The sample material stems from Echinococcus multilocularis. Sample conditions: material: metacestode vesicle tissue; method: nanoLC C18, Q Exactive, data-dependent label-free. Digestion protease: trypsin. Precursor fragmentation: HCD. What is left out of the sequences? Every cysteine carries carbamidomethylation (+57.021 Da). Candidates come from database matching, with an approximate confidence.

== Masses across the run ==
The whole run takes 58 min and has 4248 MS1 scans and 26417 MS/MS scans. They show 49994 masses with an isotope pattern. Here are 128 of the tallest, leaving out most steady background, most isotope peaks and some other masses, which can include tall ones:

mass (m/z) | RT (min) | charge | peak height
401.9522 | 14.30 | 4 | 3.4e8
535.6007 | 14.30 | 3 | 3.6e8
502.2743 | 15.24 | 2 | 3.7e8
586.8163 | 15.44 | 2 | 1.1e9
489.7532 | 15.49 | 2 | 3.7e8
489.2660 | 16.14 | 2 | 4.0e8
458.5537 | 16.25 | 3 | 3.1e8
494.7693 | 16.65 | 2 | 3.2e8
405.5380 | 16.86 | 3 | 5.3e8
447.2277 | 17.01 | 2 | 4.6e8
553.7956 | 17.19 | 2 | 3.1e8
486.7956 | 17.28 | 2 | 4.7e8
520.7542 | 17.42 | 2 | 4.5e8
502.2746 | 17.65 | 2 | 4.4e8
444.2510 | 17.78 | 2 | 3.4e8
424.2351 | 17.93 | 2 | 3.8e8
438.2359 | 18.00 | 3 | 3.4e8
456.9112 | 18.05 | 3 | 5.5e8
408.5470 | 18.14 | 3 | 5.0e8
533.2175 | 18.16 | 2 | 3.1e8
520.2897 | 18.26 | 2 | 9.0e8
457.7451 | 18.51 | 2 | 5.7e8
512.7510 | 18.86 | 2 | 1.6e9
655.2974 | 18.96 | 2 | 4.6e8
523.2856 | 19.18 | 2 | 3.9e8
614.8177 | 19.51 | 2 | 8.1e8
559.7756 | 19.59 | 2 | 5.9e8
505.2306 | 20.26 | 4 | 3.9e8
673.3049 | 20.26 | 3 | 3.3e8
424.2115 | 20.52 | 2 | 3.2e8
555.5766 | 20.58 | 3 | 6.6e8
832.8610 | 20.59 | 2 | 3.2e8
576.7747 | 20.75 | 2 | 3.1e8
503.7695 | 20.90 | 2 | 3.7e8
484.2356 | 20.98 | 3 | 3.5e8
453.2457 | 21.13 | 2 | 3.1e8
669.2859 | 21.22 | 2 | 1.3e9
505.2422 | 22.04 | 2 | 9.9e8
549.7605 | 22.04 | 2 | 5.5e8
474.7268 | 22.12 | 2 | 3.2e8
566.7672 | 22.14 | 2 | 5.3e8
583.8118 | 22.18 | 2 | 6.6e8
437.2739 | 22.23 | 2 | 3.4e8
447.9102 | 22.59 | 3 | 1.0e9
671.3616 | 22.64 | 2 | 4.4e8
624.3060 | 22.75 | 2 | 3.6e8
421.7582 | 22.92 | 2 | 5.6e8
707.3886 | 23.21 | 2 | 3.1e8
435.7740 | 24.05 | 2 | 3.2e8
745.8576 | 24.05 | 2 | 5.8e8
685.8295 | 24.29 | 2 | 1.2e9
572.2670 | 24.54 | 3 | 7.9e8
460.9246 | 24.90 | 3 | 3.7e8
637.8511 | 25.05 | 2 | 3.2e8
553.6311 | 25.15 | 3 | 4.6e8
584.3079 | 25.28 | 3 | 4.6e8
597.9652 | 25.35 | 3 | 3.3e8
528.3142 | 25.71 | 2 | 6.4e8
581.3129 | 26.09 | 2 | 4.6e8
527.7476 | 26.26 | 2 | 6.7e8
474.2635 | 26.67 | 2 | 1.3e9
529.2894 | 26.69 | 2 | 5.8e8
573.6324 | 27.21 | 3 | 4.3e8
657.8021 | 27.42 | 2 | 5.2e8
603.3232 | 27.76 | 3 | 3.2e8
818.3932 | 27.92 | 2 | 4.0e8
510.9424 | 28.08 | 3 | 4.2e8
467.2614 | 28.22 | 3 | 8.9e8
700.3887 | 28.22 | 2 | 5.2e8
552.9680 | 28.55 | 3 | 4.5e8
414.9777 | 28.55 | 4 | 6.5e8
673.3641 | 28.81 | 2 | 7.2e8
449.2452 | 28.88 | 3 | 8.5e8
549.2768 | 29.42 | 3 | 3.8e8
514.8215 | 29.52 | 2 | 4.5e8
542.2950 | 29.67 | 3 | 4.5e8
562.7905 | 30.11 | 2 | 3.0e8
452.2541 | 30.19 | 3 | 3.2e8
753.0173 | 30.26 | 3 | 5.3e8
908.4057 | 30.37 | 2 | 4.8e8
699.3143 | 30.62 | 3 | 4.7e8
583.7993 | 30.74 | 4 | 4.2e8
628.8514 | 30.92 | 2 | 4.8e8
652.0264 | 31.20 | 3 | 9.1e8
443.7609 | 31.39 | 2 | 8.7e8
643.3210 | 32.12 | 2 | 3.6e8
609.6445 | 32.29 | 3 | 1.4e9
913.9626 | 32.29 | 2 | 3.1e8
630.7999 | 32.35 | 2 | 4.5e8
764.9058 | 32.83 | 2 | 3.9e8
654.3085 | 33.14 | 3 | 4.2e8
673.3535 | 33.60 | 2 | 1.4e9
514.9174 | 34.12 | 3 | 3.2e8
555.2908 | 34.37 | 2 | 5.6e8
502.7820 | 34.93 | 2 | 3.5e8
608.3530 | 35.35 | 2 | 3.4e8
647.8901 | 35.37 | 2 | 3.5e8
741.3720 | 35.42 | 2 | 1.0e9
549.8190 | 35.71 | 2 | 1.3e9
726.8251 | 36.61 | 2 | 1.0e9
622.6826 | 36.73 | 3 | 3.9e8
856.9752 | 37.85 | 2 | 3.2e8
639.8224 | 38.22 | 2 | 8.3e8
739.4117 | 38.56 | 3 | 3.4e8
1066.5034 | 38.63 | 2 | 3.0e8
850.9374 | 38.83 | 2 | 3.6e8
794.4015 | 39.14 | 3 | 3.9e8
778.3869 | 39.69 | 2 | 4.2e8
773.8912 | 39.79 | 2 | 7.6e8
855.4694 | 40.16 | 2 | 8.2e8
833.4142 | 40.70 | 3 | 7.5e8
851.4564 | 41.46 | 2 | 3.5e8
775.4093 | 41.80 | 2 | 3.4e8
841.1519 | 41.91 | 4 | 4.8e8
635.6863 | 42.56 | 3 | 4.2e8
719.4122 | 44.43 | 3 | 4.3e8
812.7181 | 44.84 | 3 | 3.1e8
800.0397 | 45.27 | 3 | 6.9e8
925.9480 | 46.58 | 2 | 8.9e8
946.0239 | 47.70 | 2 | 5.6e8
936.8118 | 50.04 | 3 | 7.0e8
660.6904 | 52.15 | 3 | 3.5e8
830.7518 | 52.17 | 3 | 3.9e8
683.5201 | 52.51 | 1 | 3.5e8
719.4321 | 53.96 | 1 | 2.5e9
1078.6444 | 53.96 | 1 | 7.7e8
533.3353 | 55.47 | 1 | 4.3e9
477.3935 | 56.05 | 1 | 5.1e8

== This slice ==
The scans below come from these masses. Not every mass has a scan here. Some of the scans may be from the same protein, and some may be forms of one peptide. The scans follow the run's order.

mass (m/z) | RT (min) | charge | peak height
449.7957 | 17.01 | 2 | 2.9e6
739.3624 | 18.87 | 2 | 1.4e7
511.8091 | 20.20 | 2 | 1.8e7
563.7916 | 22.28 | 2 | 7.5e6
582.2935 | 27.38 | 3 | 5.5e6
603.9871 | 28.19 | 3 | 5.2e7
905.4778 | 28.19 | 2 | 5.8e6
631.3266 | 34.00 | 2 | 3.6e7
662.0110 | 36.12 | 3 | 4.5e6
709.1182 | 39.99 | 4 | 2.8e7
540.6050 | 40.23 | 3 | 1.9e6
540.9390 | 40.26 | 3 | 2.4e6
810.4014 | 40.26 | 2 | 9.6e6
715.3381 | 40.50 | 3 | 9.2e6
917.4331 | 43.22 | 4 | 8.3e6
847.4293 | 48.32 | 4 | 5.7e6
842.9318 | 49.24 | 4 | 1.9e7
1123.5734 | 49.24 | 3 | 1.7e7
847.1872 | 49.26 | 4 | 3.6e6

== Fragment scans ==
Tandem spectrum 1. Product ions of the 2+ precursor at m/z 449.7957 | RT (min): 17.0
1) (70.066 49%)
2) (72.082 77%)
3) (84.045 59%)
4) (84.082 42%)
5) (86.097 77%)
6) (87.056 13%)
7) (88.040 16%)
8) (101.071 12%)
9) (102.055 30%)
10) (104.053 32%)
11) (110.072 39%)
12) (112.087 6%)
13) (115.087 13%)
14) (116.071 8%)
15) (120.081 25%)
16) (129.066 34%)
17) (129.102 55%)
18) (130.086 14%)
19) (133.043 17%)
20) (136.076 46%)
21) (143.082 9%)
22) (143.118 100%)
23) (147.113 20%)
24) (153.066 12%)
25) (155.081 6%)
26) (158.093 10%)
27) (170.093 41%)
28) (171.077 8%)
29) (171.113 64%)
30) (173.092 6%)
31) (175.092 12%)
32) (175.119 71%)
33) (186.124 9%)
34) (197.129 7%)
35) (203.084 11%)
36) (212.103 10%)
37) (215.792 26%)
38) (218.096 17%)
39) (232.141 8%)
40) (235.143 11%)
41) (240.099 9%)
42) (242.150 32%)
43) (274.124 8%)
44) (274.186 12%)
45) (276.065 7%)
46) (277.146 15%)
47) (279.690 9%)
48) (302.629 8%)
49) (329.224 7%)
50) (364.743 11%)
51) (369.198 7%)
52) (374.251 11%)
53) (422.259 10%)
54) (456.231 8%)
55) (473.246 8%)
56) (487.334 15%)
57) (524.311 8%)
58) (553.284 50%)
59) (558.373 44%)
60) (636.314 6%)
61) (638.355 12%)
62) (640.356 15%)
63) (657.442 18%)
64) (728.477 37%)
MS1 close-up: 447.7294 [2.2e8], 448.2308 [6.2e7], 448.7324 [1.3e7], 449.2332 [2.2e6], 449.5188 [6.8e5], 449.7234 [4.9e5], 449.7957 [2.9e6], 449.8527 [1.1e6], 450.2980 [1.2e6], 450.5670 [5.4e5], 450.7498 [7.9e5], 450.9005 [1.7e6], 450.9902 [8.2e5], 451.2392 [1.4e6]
Top hit: AVAVAIAKR
Confidence: firm
Other contenders: none
Identified fragments:
72.082,imm. V
84.082,imm. K-NH3
86.097,imm. L/I
112.087,imm. R-NH3
143.118,a2
158.093,y1-NH3
171.113,b2
175.119,y1
242.150,b3
279.690,y5++
329.224,y6++
364.743,y7++
374.251,y3
487.334,y4
558.373,y5
657.442,y6
728.477,y7

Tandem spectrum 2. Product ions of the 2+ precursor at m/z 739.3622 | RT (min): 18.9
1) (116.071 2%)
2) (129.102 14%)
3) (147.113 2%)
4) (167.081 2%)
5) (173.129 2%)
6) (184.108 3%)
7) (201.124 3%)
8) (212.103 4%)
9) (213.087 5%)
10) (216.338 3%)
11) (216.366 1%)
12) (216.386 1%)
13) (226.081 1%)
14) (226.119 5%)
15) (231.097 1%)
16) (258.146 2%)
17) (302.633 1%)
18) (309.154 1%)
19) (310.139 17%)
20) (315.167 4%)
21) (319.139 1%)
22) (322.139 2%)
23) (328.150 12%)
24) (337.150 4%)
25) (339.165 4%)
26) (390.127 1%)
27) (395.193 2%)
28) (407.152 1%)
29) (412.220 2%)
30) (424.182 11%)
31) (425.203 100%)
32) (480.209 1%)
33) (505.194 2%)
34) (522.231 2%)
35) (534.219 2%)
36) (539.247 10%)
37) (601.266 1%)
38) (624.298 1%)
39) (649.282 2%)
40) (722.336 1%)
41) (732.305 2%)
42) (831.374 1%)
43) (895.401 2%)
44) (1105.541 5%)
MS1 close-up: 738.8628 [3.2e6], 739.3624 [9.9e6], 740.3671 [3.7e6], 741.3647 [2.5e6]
Top hit: ENKPITCEMVQK as its M+1 isotope
Confidence: fair
Other contenders: none
Identified fragments:
129.102,y1-H2O
147.113,y1
226.081,b2-H2O
258.146,y2-NH3
895.401,y7
1105.541,y9

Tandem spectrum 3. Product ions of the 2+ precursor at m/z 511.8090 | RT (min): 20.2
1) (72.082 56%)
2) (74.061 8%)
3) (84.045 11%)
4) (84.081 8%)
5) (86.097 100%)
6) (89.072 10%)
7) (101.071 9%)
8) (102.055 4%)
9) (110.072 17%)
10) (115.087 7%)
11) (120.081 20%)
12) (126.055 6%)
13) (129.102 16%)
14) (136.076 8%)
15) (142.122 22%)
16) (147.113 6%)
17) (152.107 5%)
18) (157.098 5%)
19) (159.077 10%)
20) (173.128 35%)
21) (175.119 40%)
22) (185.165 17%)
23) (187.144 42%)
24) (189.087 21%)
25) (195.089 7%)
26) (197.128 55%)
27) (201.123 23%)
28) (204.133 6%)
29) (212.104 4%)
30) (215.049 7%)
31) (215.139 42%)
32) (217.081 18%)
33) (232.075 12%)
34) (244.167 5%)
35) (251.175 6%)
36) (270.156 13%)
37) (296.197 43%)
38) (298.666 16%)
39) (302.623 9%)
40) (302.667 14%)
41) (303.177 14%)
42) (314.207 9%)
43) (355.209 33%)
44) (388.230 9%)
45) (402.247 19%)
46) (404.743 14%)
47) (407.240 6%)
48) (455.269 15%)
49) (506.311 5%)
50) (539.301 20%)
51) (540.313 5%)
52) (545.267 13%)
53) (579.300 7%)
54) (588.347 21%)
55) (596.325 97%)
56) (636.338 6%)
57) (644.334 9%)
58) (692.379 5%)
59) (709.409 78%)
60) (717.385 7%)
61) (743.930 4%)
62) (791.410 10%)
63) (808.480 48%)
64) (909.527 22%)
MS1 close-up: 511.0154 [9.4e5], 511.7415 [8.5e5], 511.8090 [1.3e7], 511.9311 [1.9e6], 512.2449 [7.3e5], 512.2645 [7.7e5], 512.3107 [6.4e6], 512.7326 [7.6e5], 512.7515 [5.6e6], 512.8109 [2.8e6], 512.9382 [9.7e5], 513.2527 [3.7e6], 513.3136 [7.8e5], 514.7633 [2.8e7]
Top hit: ITVLGHVQR
Confidence: firm
Other contenders: none
Identified fragments:
72.082,imm. V
74.061,imm. T
84.045,imm. Q-NH3
86.097,imm. L/I
101.071,imm. Q
110.072,imm. H
173.128,int TV-CO
175.119,y1
187.144,a2
195.089,int GH
197.128,b2-H2O
201.123,int TV
215.139,b2
270.156,y4++
296.197,b3-H2O
298.666,y5++
303.177,y2
314.207,b3
355.209,y6++
402.247,y3
404.743,y7++
407.240,int VLGH
455.269,y8++
539.301,y4
579.300,y5-NH3
596.325,y5
692.379,y6-NH3
709.409,y6
808.480,y7
909.527,y8

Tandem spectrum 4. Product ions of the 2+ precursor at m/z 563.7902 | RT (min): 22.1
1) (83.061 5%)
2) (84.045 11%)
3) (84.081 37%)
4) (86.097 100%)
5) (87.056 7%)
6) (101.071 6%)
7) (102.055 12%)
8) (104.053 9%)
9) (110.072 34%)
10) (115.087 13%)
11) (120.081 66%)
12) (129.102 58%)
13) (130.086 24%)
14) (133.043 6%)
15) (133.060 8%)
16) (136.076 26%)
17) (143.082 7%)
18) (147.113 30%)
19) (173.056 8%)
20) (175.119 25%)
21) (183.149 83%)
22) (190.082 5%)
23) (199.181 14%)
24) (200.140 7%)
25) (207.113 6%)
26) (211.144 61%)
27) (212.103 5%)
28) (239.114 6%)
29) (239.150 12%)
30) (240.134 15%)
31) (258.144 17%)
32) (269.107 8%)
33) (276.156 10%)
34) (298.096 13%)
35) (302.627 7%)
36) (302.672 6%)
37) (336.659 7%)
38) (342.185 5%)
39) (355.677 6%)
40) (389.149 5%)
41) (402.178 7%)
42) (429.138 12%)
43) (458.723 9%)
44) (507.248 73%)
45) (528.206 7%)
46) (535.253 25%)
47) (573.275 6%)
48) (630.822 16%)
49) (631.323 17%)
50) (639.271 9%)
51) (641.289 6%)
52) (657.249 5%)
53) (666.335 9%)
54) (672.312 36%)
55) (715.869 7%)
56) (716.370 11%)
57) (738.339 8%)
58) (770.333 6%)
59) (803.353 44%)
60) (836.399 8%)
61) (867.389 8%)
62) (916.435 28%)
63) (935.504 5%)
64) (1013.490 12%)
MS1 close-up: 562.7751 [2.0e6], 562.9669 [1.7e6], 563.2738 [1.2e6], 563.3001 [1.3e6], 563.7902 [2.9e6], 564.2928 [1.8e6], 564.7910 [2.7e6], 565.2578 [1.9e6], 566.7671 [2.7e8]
Top hit: LPLMHCVEK
Confidence: firm
Other contenders: none
Identified fragments:
84.045,imm. E-H2O
84.081,imm. K-NH3
86.097,imm. L/I
102.055,imm. E
104.053,imm. M
110.072,imm. H
129.102,y1-H2O
130.086,y1-NH3
133.043,imm. C(cam)
147.113,y1
183.149,a2
211.144,b2
258.144,y2-H2O
269.107,int MH
276.156,y2
298.096,int HC
336.659,y5++
342.185,int PLM
389.149,int CVE
402.178,y6++
429.138,int MHC
458.723,y7++
507.248,y8++
528.206,int MHCV
535.253,y4
639.271,int PLMHC
672.312,y5
738.339,int PLMHCV
803.353,y6
916.435,y7
1013.490,y8

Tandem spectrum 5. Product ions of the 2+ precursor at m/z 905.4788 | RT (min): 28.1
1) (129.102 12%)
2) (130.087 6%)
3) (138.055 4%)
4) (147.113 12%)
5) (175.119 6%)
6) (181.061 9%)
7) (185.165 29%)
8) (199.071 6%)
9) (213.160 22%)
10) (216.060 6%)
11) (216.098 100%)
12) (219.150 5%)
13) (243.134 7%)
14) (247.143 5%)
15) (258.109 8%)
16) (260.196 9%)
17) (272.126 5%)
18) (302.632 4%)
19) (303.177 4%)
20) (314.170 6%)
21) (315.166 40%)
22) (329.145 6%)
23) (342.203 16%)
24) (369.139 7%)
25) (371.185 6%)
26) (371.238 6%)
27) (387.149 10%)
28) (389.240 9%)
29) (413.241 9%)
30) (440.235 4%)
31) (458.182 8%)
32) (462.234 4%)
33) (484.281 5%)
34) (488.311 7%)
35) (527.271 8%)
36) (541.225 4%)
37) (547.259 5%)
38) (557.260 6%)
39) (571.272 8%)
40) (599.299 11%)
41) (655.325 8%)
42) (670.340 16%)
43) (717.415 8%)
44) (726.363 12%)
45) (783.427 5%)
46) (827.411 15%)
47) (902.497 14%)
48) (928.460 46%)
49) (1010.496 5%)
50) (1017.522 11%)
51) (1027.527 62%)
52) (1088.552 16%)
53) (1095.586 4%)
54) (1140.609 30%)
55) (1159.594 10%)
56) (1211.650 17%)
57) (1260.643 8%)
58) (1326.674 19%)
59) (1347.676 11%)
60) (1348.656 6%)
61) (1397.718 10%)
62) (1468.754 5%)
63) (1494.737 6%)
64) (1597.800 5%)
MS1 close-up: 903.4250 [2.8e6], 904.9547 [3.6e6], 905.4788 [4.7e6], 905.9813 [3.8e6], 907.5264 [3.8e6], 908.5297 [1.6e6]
Top hit: VIEAADAIVTTAQSHQR
Confidence: firm
Other contenders: none
Identified fragments:
175.119,y1
185.165,a2
213.160,b2
216.098,int QS
243.134,int IE
258.109,int AAD
272.126,int EAA
303.177,y2
314.170,int IEA
329.145,int AADA
342.203,b3
387.149,int EAAD
413.241,b4
440.235,y3
484.281,b5
527.271,y4
599.299,b6
655.325,y5
670.340,b7
726.363,y6
783.427,b8
827.411,y7
928.460,y8
1010.496,y9-NH3
1027.527,y9
1140.609,y10
1211.650,y11
1326.674,y12
1397.718,y13
1468.754,y14
1597.800,y15

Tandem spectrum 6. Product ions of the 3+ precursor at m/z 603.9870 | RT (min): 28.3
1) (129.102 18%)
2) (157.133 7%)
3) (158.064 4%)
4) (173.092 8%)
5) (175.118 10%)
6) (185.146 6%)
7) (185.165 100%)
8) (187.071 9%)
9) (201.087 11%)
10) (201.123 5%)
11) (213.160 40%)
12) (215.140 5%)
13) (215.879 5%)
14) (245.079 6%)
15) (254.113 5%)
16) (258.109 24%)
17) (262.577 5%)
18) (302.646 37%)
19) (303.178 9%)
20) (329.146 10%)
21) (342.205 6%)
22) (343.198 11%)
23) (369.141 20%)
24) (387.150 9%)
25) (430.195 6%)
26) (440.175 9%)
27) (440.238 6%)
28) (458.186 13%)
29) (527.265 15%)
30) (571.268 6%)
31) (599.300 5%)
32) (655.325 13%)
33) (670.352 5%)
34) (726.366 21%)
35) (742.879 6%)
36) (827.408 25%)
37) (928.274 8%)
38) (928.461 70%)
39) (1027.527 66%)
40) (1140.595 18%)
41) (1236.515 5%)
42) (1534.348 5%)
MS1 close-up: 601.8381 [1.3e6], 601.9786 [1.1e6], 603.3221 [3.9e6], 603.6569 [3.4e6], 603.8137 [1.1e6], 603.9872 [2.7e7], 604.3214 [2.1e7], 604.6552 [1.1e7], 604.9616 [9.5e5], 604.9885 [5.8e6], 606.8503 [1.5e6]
Same neutral mass as scan 5, in a different charge state and at about the same time. Recurring here: that scan's y3, y4, y5, y6, y7, y8, y9 and y10.
Top hit: VIEAADAIVTTAQSHQR
Confidence: firm
Other contenders: none
Identified fragments:
173.092,int TA
175.118,y1
185.165,a2
187.071,int AD
201.087,int EA
201.123,int VT
213.160,b2
258.109,int AAD
303.178,y2
329.146,int AADA
342.205,b3
387.150,int EAAD
440.238,y3
527.265,y4
599.300,b6
655.325,y5
670.352,b7
726.366,y6
827.408,y7
928.461,y8
1027.527,y9
1140.595,y10

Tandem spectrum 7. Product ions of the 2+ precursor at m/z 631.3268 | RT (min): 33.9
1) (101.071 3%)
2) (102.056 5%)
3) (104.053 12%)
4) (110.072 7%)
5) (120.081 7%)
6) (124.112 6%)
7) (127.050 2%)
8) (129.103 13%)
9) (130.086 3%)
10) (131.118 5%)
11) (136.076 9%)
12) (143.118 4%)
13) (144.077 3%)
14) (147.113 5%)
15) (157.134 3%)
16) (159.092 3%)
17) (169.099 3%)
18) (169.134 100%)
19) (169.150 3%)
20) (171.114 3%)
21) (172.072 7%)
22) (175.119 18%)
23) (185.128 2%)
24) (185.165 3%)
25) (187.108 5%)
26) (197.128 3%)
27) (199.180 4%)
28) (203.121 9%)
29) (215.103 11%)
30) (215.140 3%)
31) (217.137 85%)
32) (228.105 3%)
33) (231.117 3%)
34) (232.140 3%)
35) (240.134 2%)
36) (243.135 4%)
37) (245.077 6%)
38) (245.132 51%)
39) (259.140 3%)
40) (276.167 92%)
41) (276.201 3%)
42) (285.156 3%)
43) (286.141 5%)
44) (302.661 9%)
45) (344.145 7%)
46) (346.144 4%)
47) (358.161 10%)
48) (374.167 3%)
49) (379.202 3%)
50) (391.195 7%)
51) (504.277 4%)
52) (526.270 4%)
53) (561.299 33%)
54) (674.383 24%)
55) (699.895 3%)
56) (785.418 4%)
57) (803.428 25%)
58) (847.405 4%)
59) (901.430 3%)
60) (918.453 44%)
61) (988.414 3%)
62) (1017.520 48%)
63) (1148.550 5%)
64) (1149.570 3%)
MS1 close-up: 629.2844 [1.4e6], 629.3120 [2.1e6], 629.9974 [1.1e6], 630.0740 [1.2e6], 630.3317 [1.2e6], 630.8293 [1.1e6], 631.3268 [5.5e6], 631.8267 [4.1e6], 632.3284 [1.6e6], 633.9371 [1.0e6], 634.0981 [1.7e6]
Top hit: LMVDELGLDTR
Confidence: firm
Other contenders: none
Identified fragments:
102.056,imm. E
104.053,imm. M
143.118,int LG-CO
171.114,int LG
175.119,y1
187.108,int VD-CO
203.121,int MV-CO
215.103,int VD
215.140,int EL-CO
217.137,a2
231.117,int MV
243.135,int EL
245.077,int DE
245.132,b2
259.140,y2-NH3
276.167,y2
286.141,int GLD
344.145,int VDE
346.144,int MVD
358.161,int DEL
374.167,y3-NH3
391.195,y3
504.277,y4
561.299,y5
674.383,y6
785.418,y7-H2O
803.428,y7
901.430,y8-NH3
918.453,y8
1017.520,y9

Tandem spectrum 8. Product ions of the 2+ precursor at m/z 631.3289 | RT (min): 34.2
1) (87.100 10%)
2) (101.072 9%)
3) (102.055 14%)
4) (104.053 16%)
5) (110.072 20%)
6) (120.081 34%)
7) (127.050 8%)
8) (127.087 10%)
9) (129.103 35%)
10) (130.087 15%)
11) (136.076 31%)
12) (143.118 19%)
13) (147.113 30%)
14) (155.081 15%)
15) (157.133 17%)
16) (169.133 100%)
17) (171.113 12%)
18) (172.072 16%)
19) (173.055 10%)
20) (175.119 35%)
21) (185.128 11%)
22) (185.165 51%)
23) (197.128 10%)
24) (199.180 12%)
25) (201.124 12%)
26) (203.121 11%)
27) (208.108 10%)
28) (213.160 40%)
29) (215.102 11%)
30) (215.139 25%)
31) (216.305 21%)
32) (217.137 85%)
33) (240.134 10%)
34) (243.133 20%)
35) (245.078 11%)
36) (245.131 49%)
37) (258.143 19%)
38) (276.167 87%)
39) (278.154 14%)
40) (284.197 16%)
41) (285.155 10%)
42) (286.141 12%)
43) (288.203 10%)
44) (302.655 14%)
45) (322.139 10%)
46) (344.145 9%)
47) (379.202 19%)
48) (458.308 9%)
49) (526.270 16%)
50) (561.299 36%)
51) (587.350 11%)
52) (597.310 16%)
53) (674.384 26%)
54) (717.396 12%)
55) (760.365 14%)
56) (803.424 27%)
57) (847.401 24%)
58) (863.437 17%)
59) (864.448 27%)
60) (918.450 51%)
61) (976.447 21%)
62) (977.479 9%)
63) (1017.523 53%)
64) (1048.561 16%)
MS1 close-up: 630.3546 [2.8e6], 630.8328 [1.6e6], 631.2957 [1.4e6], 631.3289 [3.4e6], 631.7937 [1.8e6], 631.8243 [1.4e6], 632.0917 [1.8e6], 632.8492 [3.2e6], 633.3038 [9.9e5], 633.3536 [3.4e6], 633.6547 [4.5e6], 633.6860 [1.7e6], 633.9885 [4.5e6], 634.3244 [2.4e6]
Same precursor as scan 7 and at about the same time. The peaks in common include that scan's b2, y1, y2, y5, y6, y7, y8 and y9.
Top hit: LMVDELGLDTR
Confidence: firm
Other contenders: none
Identified fragments:
102.055,imm. E
104.053,imm. M
175.119,y1
217.137,a2
245.131,b2
276.167,y2
284.197,int LGL
286.141,int GLD
344.145,int VDE
561.299,y5
674.384,y6
803.424,y7
918.450,y8
1017.523,y9

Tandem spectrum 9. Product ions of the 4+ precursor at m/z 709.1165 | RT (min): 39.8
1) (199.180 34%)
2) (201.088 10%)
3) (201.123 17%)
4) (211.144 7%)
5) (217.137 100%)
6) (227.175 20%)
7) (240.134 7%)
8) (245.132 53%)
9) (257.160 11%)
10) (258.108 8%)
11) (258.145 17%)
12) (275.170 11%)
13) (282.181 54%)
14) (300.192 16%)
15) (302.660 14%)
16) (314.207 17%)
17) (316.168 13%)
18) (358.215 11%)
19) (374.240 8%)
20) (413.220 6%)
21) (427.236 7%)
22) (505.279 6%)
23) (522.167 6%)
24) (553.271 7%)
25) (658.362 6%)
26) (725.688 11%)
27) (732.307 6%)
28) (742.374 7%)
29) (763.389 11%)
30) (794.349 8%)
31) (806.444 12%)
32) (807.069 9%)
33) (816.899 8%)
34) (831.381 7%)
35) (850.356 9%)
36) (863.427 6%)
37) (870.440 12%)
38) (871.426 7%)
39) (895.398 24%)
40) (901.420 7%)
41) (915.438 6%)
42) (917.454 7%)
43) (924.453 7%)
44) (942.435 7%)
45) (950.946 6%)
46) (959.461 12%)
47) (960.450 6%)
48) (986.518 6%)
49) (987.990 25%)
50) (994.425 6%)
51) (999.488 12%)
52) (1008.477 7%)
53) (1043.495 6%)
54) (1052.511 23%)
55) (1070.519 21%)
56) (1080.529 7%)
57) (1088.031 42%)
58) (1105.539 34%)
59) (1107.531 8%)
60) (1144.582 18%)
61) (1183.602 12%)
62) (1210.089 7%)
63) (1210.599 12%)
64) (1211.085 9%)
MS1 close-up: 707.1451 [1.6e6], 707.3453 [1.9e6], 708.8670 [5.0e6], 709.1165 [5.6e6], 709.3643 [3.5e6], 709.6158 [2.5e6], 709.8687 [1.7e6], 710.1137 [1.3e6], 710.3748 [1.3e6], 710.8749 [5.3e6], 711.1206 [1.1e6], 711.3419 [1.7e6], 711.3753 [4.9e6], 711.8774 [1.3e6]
Top hit: VSIIMIAEGAVDRENKPITCEMVQK as its M+2 isotope
Confidence: firm
Other contenders: none
Identified fragments:
199.180,int II-CO
201.088,int AE
201.123,int SI
211.144,int PI
217.137,int IM-CO
227.175,int II
245.132,int IM
257.160,y2-H2O
258.108,int AEG
258.145,y2-NH3
275.170,y2
282.181,b3-H2O
300.192,b3
314.207,int SII
316.168,int MIA
358.215,int IIM
374.240,y3
505.279,y4
522.167,int TCEM
553.271,y9++
725.688,y19+++
732.307,int PITCEM
763.389,y20+++
794.349,y6
807.069,y21+++
816.899,y13++
895.398,y7
915.438,y15-NH3++
959.461,y16++
987.990,y17++
1008.477,y8
1043.495,y18-H2O++
1052.511,y18++
1088.031,y19++
1105.539,y9
1144.582,y20++
1210.089,y21++
1210.599,y21++ isotope

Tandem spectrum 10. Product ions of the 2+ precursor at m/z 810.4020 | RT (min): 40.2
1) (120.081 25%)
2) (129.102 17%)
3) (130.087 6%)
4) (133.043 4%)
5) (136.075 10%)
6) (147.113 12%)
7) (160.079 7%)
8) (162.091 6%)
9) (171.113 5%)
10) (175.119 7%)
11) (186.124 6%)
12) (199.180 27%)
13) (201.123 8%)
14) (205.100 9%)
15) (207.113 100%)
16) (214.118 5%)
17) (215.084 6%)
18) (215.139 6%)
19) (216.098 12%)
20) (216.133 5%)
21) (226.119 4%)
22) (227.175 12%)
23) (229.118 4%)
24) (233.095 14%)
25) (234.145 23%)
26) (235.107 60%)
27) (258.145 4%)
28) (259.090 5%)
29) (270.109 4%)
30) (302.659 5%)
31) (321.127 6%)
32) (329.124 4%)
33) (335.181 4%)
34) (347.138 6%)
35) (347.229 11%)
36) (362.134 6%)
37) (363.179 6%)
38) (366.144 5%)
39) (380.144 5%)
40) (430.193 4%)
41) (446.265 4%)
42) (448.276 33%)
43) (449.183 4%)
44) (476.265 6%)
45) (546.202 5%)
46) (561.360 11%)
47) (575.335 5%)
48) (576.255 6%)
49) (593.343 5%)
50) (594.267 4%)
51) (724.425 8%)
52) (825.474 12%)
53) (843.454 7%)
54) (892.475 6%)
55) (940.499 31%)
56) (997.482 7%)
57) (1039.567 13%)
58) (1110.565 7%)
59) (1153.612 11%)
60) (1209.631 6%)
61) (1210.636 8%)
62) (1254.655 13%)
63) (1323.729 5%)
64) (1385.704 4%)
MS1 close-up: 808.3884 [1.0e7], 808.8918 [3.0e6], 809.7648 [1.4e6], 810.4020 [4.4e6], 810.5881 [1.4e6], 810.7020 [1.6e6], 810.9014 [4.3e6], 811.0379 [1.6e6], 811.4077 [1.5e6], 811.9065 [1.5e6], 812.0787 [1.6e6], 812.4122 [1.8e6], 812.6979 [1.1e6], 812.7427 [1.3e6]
Top hit: SFMTNVDTYITLSK
Confidence: firm
Other contenders: none
Identified fragments:
120.081,imm. F
129.102,y1-H2O
130.087,y1-NH3
136.075,imm. Y
147.113,y1
186.124,int NV-CO
201.123,int LS
205.100,int MT-CO
207.113,a2
214.118,int NV
215.084,int MT-H2O
215.139,int IT
216.098,int TN
216.133,y2-H2O
233.095,int MT
234.145,y2
235.107,b2
347.138,int MTN
347.229,y3
362.134,int DTY-H2O
366.144,b3
380.144,int DTY
430.193,int TNVD
448.276,y4
449.183,b4-H2O
561.360,y5
724.425,y6
825.474,y7
940.499,y8
1039.567,y9
1153.612,y10
1254.655,y11
1385.704,y12

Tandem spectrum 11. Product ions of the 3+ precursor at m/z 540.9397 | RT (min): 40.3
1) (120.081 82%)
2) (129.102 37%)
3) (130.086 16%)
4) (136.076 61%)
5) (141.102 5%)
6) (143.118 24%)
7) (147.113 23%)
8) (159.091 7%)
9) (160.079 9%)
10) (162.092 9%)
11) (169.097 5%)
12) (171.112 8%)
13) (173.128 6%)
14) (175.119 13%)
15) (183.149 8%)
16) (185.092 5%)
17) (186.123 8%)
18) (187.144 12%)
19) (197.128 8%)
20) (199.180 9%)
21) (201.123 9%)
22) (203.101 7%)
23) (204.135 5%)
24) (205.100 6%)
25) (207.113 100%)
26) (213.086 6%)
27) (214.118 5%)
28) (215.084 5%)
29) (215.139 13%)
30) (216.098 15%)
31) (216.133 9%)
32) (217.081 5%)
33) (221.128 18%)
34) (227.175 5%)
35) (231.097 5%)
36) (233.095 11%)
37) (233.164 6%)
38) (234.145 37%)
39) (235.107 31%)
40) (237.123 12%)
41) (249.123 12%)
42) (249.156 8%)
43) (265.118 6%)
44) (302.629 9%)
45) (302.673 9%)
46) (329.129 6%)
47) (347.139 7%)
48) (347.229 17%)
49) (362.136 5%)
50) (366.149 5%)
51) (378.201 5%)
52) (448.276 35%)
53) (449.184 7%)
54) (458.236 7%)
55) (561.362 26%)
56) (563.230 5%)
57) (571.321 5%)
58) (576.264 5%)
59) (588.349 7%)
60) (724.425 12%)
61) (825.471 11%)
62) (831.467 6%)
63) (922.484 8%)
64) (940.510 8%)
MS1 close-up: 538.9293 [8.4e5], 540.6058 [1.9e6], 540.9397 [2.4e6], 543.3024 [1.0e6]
Top hit: SFMTNVDTYITLSK as its M+1 isotope
Confidence: firm
Other contenders: none
Identified fragments:
120.081,imm. F
129.102,y1-H2O
130.086,y1-NH3
136.076,imm. Y
147.113,y1
173.128,int LS-CO
186.123,int NV-CO
187.144,int IT-CO
197.128,int IT-H2O
201.123,int LS
205.100,int MT-CO
207.113,a2
214.118,int NV
215.084,int MT-H2O
215.139,int IT
216.098,int TN
216.133,y2-H2O
217.081,int DT
233.095,int MT
234.145,y2
235.107,b2
237.123,int TY-CO
265.118,int TY
329.129,int MTN-H2O
347.139,int MTN
347.229,y3
366.149,b3
378.201,int TYI
448.276,y4
449.184,b4-H2O
561.362,y5
563.230,b5-H2O
724.425,y6
825.471,y7
922.484,y8-H2O

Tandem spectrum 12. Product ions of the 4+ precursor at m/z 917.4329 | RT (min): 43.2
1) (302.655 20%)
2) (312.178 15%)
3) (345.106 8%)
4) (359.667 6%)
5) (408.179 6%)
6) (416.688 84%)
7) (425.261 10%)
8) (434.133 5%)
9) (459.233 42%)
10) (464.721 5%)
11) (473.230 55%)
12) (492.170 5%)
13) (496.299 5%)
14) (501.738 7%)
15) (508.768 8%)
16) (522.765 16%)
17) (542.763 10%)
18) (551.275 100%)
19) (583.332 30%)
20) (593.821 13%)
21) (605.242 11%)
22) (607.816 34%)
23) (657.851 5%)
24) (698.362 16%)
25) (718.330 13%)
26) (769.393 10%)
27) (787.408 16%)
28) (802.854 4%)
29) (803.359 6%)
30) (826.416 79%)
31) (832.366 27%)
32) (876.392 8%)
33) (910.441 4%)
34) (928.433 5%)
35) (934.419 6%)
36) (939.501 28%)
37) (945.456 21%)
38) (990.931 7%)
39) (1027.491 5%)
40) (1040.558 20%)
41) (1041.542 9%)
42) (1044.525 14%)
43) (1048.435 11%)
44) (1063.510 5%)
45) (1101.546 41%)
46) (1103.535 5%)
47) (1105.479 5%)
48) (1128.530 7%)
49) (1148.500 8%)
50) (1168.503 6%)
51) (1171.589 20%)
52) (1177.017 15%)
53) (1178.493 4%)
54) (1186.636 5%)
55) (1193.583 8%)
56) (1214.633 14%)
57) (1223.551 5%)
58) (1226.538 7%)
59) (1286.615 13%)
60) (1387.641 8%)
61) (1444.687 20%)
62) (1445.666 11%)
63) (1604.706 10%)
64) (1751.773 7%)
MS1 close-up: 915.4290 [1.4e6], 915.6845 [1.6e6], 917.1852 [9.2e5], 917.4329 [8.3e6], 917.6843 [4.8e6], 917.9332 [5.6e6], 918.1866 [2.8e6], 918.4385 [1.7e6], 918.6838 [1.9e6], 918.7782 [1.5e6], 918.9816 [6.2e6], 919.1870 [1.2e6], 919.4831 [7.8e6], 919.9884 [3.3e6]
Top hit: SNHEHLNIVGIVGSIDNDFCGTDMTIGADSALHR as its M+1 isotope
Confidence: firm
Other contenders: none
Identified fragments:
312.178,y2
345.106,int DND
359.667,b6++
408.179,b7-NH3++
416.688,b7++
425.261,y3
434.133,int CGTD
464.721,b8-NH3++
473.230,b8++
492.170,int DNDF
496.299,y4
522.765,b9++
542.763,b10-NH3++
551.275,b10++
583.332,y5
605.242,b5
607.816,b11++
698.362,y6
718.330,b6
769.393,y7
802.854,y15++
803.359,y15++ isotope
826.416,y8
832.366,b7
876.392,y16++
928.433,b8-NH3
939.501,y9
945.456,b8
990.931,y18++
1027.491,b9-NH3
1040.558,y10
1044.525,b9
1048.435,y19++
1101.546,b10
1148.500,y21++
1168.503,y22-NH3++
1171.589,y11
1177.017,y22++
1186.636,a11
1214.633,b11
1226.538,y23++
1286.615,y12
1444.687,y14
1604.706,y15
1751.773,y16

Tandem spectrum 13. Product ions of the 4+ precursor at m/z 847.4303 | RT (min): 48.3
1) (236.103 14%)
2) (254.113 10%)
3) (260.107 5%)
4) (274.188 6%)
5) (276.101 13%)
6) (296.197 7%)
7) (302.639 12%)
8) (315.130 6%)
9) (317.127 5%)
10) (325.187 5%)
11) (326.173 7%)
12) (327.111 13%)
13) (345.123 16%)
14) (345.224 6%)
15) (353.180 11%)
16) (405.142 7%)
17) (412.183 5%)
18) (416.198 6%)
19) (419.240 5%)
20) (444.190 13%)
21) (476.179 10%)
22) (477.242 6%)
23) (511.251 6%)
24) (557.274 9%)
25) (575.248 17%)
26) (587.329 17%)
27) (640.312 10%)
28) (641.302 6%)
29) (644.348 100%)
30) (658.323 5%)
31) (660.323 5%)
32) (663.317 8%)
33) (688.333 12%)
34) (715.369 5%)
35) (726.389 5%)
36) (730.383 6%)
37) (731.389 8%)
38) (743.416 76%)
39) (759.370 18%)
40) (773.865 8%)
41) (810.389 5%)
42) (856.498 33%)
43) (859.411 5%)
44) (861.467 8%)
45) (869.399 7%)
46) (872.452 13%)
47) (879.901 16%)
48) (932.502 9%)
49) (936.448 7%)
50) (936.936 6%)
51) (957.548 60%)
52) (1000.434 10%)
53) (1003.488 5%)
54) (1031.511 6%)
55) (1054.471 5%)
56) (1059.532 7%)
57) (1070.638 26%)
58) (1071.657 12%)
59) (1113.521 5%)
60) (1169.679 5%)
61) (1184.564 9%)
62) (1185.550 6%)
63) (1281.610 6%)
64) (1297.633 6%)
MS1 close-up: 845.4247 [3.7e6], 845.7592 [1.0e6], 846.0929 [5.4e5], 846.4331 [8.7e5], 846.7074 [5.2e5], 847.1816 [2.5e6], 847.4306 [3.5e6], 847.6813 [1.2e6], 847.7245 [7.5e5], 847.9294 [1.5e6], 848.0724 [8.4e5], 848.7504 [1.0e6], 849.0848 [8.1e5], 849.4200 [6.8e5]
Top hit: M(ox)GAEAVLALMDADKNPDLPSCVITLVGNQAVR as its M+2 isotope
Confidence: firm
Other contenders: none
Identified fragments:
260.107,int CV
274.188,y2
276.101,b3
326.173,int PDL
327.111,int PSC-H2O
345.123,int PSC
345.224,y3
405.142,b4
412.183,b5-CH4SO
444.190,int PSCV
476.179,b5
511.251,b6-CH4SO
557.274,int PSCVI
575.248,b6
587.329,y5
644.348,y6
658.323,int PSCVIT
688.333,b7
726.389,y7-NH3
743.416,y7
759.370,b8
773.865,b15++
856.498,y8
872.452,b9
879.901,b17++
936.448,b18++
957.548,y9
1003.488,b10
1070.638,y10

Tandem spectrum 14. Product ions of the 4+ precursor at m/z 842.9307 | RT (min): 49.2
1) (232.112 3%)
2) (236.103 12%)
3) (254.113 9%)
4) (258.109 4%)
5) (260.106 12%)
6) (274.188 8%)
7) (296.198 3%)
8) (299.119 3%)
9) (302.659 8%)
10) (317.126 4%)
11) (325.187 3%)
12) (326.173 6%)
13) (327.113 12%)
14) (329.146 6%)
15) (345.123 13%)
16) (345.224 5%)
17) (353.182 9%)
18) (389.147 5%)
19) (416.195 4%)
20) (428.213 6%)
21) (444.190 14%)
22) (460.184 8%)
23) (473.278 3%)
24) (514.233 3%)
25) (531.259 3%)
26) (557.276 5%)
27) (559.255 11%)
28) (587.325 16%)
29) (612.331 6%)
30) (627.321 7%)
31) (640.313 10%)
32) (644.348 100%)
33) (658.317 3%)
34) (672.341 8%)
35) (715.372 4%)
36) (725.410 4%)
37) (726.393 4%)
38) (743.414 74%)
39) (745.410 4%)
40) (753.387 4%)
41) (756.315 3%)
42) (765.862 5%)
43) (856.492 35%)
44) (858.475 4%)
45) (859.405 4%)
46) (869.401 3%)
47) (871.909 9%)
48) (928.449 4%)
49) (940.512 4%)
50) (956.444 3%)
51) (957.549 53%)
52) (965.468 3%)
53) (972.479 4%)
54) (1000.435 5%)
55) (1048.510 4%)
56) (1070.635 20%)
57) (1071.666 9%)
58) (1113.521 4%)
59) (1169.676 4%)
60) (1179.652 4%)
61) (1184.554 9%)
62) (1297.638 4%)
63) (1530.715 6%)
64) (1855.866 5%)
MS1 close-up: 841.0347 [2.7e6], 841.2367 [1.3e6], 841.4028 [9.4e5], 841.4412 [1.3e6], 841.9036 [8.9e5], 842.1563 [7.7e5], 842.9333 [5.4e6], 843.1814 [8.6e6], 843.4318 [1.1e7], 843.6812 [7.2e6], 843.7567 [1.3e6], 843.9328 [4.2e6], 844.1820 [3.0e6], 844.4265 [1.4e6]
Top hit: MGAEAVLALMDADKNPDLPSCVITLVGNQAVR
Confidence: firm
Other contenders: none
Identified fragments:
232.112,a3
258.109,int GAE
260.106,b3
274.188,y2
326.173,int PDL
327.113,int PSC-H2O
329.146,int GAEA
345.123,int PSC
345.224,y3
389.147,b4
444.190,int PSCV
460.184,b5
473.278,y4
531.259,a6
557.276,int PSCVI
559.255,b6
587.325,y5
627.321,y6-NH3
644.348,y6
658.317,int PSCVIT
672.341,b7
726.393,y7-NH3
743.414,y7
765.862,b15++
856.492,y8
871.909,b17++
928.449,b18++
940.512,y9-NH3
957.549,y9
1070.635,y10
1530.715,b15
1855.866,b18

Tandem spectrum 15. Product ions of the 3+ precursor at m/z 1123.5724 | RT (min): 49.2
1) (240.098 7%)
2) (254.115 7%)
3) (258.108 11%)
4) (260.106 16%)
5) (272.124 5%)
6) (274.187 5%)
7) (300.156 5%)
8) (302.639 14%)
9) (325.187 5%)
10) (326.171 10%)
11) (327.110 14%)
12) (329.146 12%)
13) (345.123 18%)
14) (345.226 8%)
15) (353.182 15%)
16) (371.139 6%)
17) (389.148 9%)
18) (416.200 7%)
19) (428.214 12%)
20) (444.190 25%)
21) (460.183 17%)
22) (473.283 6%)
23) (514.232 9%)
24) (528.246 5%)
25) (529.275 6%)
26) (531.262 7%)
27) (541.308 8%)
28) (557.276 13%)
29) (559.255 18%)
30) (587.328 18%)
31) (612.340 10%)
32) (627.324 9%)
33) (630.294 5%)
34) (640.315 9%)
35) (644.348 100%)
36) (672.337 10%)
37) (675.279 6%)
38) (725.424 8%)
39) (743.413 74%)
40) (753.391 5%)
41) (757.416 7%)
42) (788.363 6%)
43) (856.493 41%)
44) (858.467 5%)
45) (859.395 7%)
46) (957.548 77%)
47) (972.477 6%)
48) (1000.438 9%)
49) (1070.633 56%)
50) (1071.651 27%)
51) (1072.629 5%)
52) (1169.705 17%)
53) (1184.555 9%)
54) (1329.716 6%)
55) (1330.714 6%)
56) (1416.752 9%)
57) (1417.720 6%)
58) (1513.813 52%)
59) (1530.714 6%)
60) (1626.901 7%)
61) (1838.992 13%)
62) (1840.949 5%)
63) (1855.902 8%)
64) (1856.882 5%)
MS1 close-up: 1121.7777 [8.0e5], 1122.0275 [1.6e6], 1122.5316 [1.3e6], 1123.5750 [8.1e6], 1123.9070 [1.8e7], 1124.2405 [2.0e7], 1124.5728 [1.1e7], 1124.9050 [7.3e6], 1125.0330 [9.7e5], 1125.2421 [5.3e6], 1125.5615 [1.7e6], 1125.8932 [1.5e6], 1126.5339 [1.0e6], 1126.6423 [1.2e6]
The same neutral mass as scan 14, at another charge and at about the same time. The peaks in common include that scan's y3, y4, y5, y6, y7, y8, y9 and y10.
Top hit: MGAEAVLALMDADKNPDLPSCVITLVGNQAVR
Confidence: firm
Other contenders: none
Identified fragments:
240.098,int GAE-H2O
254.115,int AEA-H2O
258.108,int GAE
260.106,b3
272.124,int AEA
274.187,y2
300.156,int EAV
326.171,int PDL
327.110,int PSC-H2O
329.146,int GAEA
345.123,int PSC
345.226,y3
371.139,b4-H2O
389.148,b4
444.190,int PSCV
460.183,b5
473.283,y4
531.262,a6
557.276,int PSCVI
559.255,b6
587.328,y5
627.324,y6-NH3
644.348,y6
672.337,b7
743.413,y7
757.416,y14++
856.493,y8
957.548,y9
1070.633,y10
1169.705,y11
1329.716,y12
1330.714,y12 isotope
1416.752,y13
1513.813,y14
1530.714,b15
1626.901,y15
1838.992,y17
1855.902,b18

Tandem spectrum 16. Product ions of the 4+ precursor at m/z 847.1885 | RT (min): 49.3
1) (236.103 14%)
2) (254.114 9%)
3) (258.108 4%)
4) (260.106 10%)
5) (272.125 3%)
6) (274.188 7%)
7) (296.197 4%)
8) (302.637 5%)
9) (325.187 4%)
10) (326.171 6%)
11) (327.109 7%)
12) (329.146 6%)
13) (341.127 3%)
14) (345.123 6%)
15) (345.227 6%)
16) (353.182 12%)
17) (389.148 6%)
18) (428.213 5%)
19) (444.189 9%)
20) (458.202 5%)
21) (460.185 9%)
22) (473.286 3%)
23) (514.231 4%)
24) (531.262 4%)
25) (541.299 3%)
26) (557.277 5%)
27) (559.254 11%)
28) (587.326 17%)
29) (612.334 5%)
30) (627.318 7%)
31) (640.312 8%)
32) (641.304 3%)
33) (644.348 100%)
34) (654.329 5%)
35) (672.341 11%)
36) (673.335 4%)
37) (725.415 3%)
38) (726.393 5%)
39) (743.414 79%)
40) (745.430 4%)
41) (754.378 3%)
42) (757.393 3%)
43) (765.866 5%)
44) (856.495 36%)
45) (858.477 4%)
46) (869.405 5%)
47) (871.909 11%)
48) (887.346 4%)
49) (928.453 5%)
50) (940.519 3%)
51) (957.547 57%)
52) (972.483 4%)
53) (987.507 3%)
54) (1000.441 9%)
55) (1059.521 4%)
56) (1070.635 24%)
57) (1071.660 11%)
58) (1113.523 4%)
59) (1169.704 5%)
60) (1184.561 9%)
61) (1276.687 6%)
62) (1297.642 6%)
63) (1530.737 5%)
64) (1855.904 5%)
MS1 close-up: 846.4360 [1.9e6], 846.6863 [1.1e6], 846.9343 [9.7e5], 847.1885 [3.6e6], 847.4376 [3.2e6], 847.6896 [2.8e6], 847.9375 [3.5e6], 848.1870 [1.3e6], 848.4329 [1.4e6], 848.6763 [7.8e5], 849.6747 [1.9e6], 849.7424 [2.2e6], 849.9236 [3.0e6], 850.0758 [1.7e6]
Top hit: MGAEAVLALMDADKNPDLP(ox)SCVITLVGNQAVR as its M+1 isotope
Confidence: fair
Other contenders: MGAEAVLALM(ox)DADKNPDLPSCVITLVGNQAVR as its M+1 isotope - speculative
Identified fragments, assuming the first:
254.114,int AEA-H2O
258.108,int GAE
260.106,b3
272.125,int AEA
274.188,y2
326.171,int PDL
329.146,int GAEA
345.227,y3
389.148,b4
460.185,b5
473.286,y4
531.262,a6
559.254,b6
587.326,y5
627.318,y6-NH3
644.348,y6
654.329,b7-H2O
672.341,b7
726.393,y7-NH3
743.414,y7
765.866,b15++
856.495,y8
871.909,b17++
928.453,b18++
940.519,y9-NH3
957.547,y9
987.507,b10
1070.635,y10
1169.704,y11
1530.737,b15
1855.904,b18

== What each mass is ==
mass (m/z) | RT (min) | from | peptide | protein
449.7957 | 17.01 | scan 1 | AVAVAIAKR | ATP-dependent 6-phosphofructokinase (A0A068YG69)
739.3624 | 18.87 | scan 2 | ENKPITCEMVQK as its M+1 isotope (uncertain) | ATP-dependent 6-phosphofructokinase (A0A068YG69), if the peptide is right
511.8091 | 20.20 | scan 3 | ITVLGHVQR | ATP-dependent 6-phosphofructokinase (A0A068YG69)
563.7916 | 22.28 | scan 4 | LPLMHCVEK | ATP-dependent 6-phosphofructokinase (A0A068YG69)
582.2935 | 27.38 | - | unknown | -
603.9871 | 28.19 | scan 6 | VIEAADAIVTTAQSHQR | ATP-dependent 6-phosphofructokinase (A0A068YG69)
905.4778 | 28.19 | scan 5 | VIEAADAIVTTAQSHQR | ATP-dependent 6-phosphofructokinase (A0A068YG69)
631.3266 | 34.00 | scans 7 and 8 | LMVDELGLDTR | ATP-dependent 6-phosphofructokinase (A0A068YG69)
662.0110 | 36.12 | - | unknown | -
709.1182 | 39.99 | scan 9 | VSIIMIAEGAVDRENKPITCEMVQK as its M+2 isotope | ATP-dependent 6-phosphofructokinase (A0A068YG69)
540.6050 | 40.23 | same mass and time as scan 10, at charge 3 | SFMTNVDTYITLSK | ATP-dependent 6-phosphofructokinase (A0A068YG69)
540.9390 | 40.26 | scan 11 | SFMTNVDTYITLSK as its M+1 isotope | ATP-dependent 6-phosphofructokinase (A0A068YG69)
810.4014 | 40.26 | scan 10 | SFMTNVDTYITLSK | ATP-dependent 6-phosphofructokinase (A0A068YG69)
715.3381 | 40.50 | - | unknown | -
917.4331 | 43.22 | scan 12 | SNHEHLNIVGIVGSIDNDFCGTDMTIGADSALHR as its M+1 isotope | ATP-dependent 6-phosphofructokinase (A0A068YG69)
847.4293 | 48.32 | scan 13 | M(ox)GAEAVLALMDADKNPDLPSCVITLVGNQAVR as its M+2 isotope | ATP-dependent 6-phosphofructokinase (A0A068YG69)
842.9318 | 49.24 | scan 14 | MGAEAVLALMDADKNPDLPSCVITLVGNQAVR | ATP-dependent 6-phosphofructokinase (A0A068YG69)
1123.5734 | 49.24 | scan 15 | MGAEAVLALMDADKNPDLPSCVITLVGNQAVR | ATP-dependent 6-phosphofructokinase (A0A068YG69)
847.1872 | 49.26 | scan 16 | MGAEAVLALMDADKNPDLP(ox)SCVITLVGNQAVR as its M+1 isotope (site uncertain) | ATP-dependent 6-phosphofructokinase (A0A068YG69)

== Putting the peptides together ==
- Scans 1, 3, 4, 5, 6, 7, 8, 9, 10, 11, 12, 13, 14, 15 and 16: 9 peptides of ATP-dependent 6-phosphofructokinase (EmuJ_001128600, A0A068YG69). These scans cover residues 189-239, 295-339, 354-394, 397-405 and 417-430 of its 814 residues. Scan 2 may belong here too.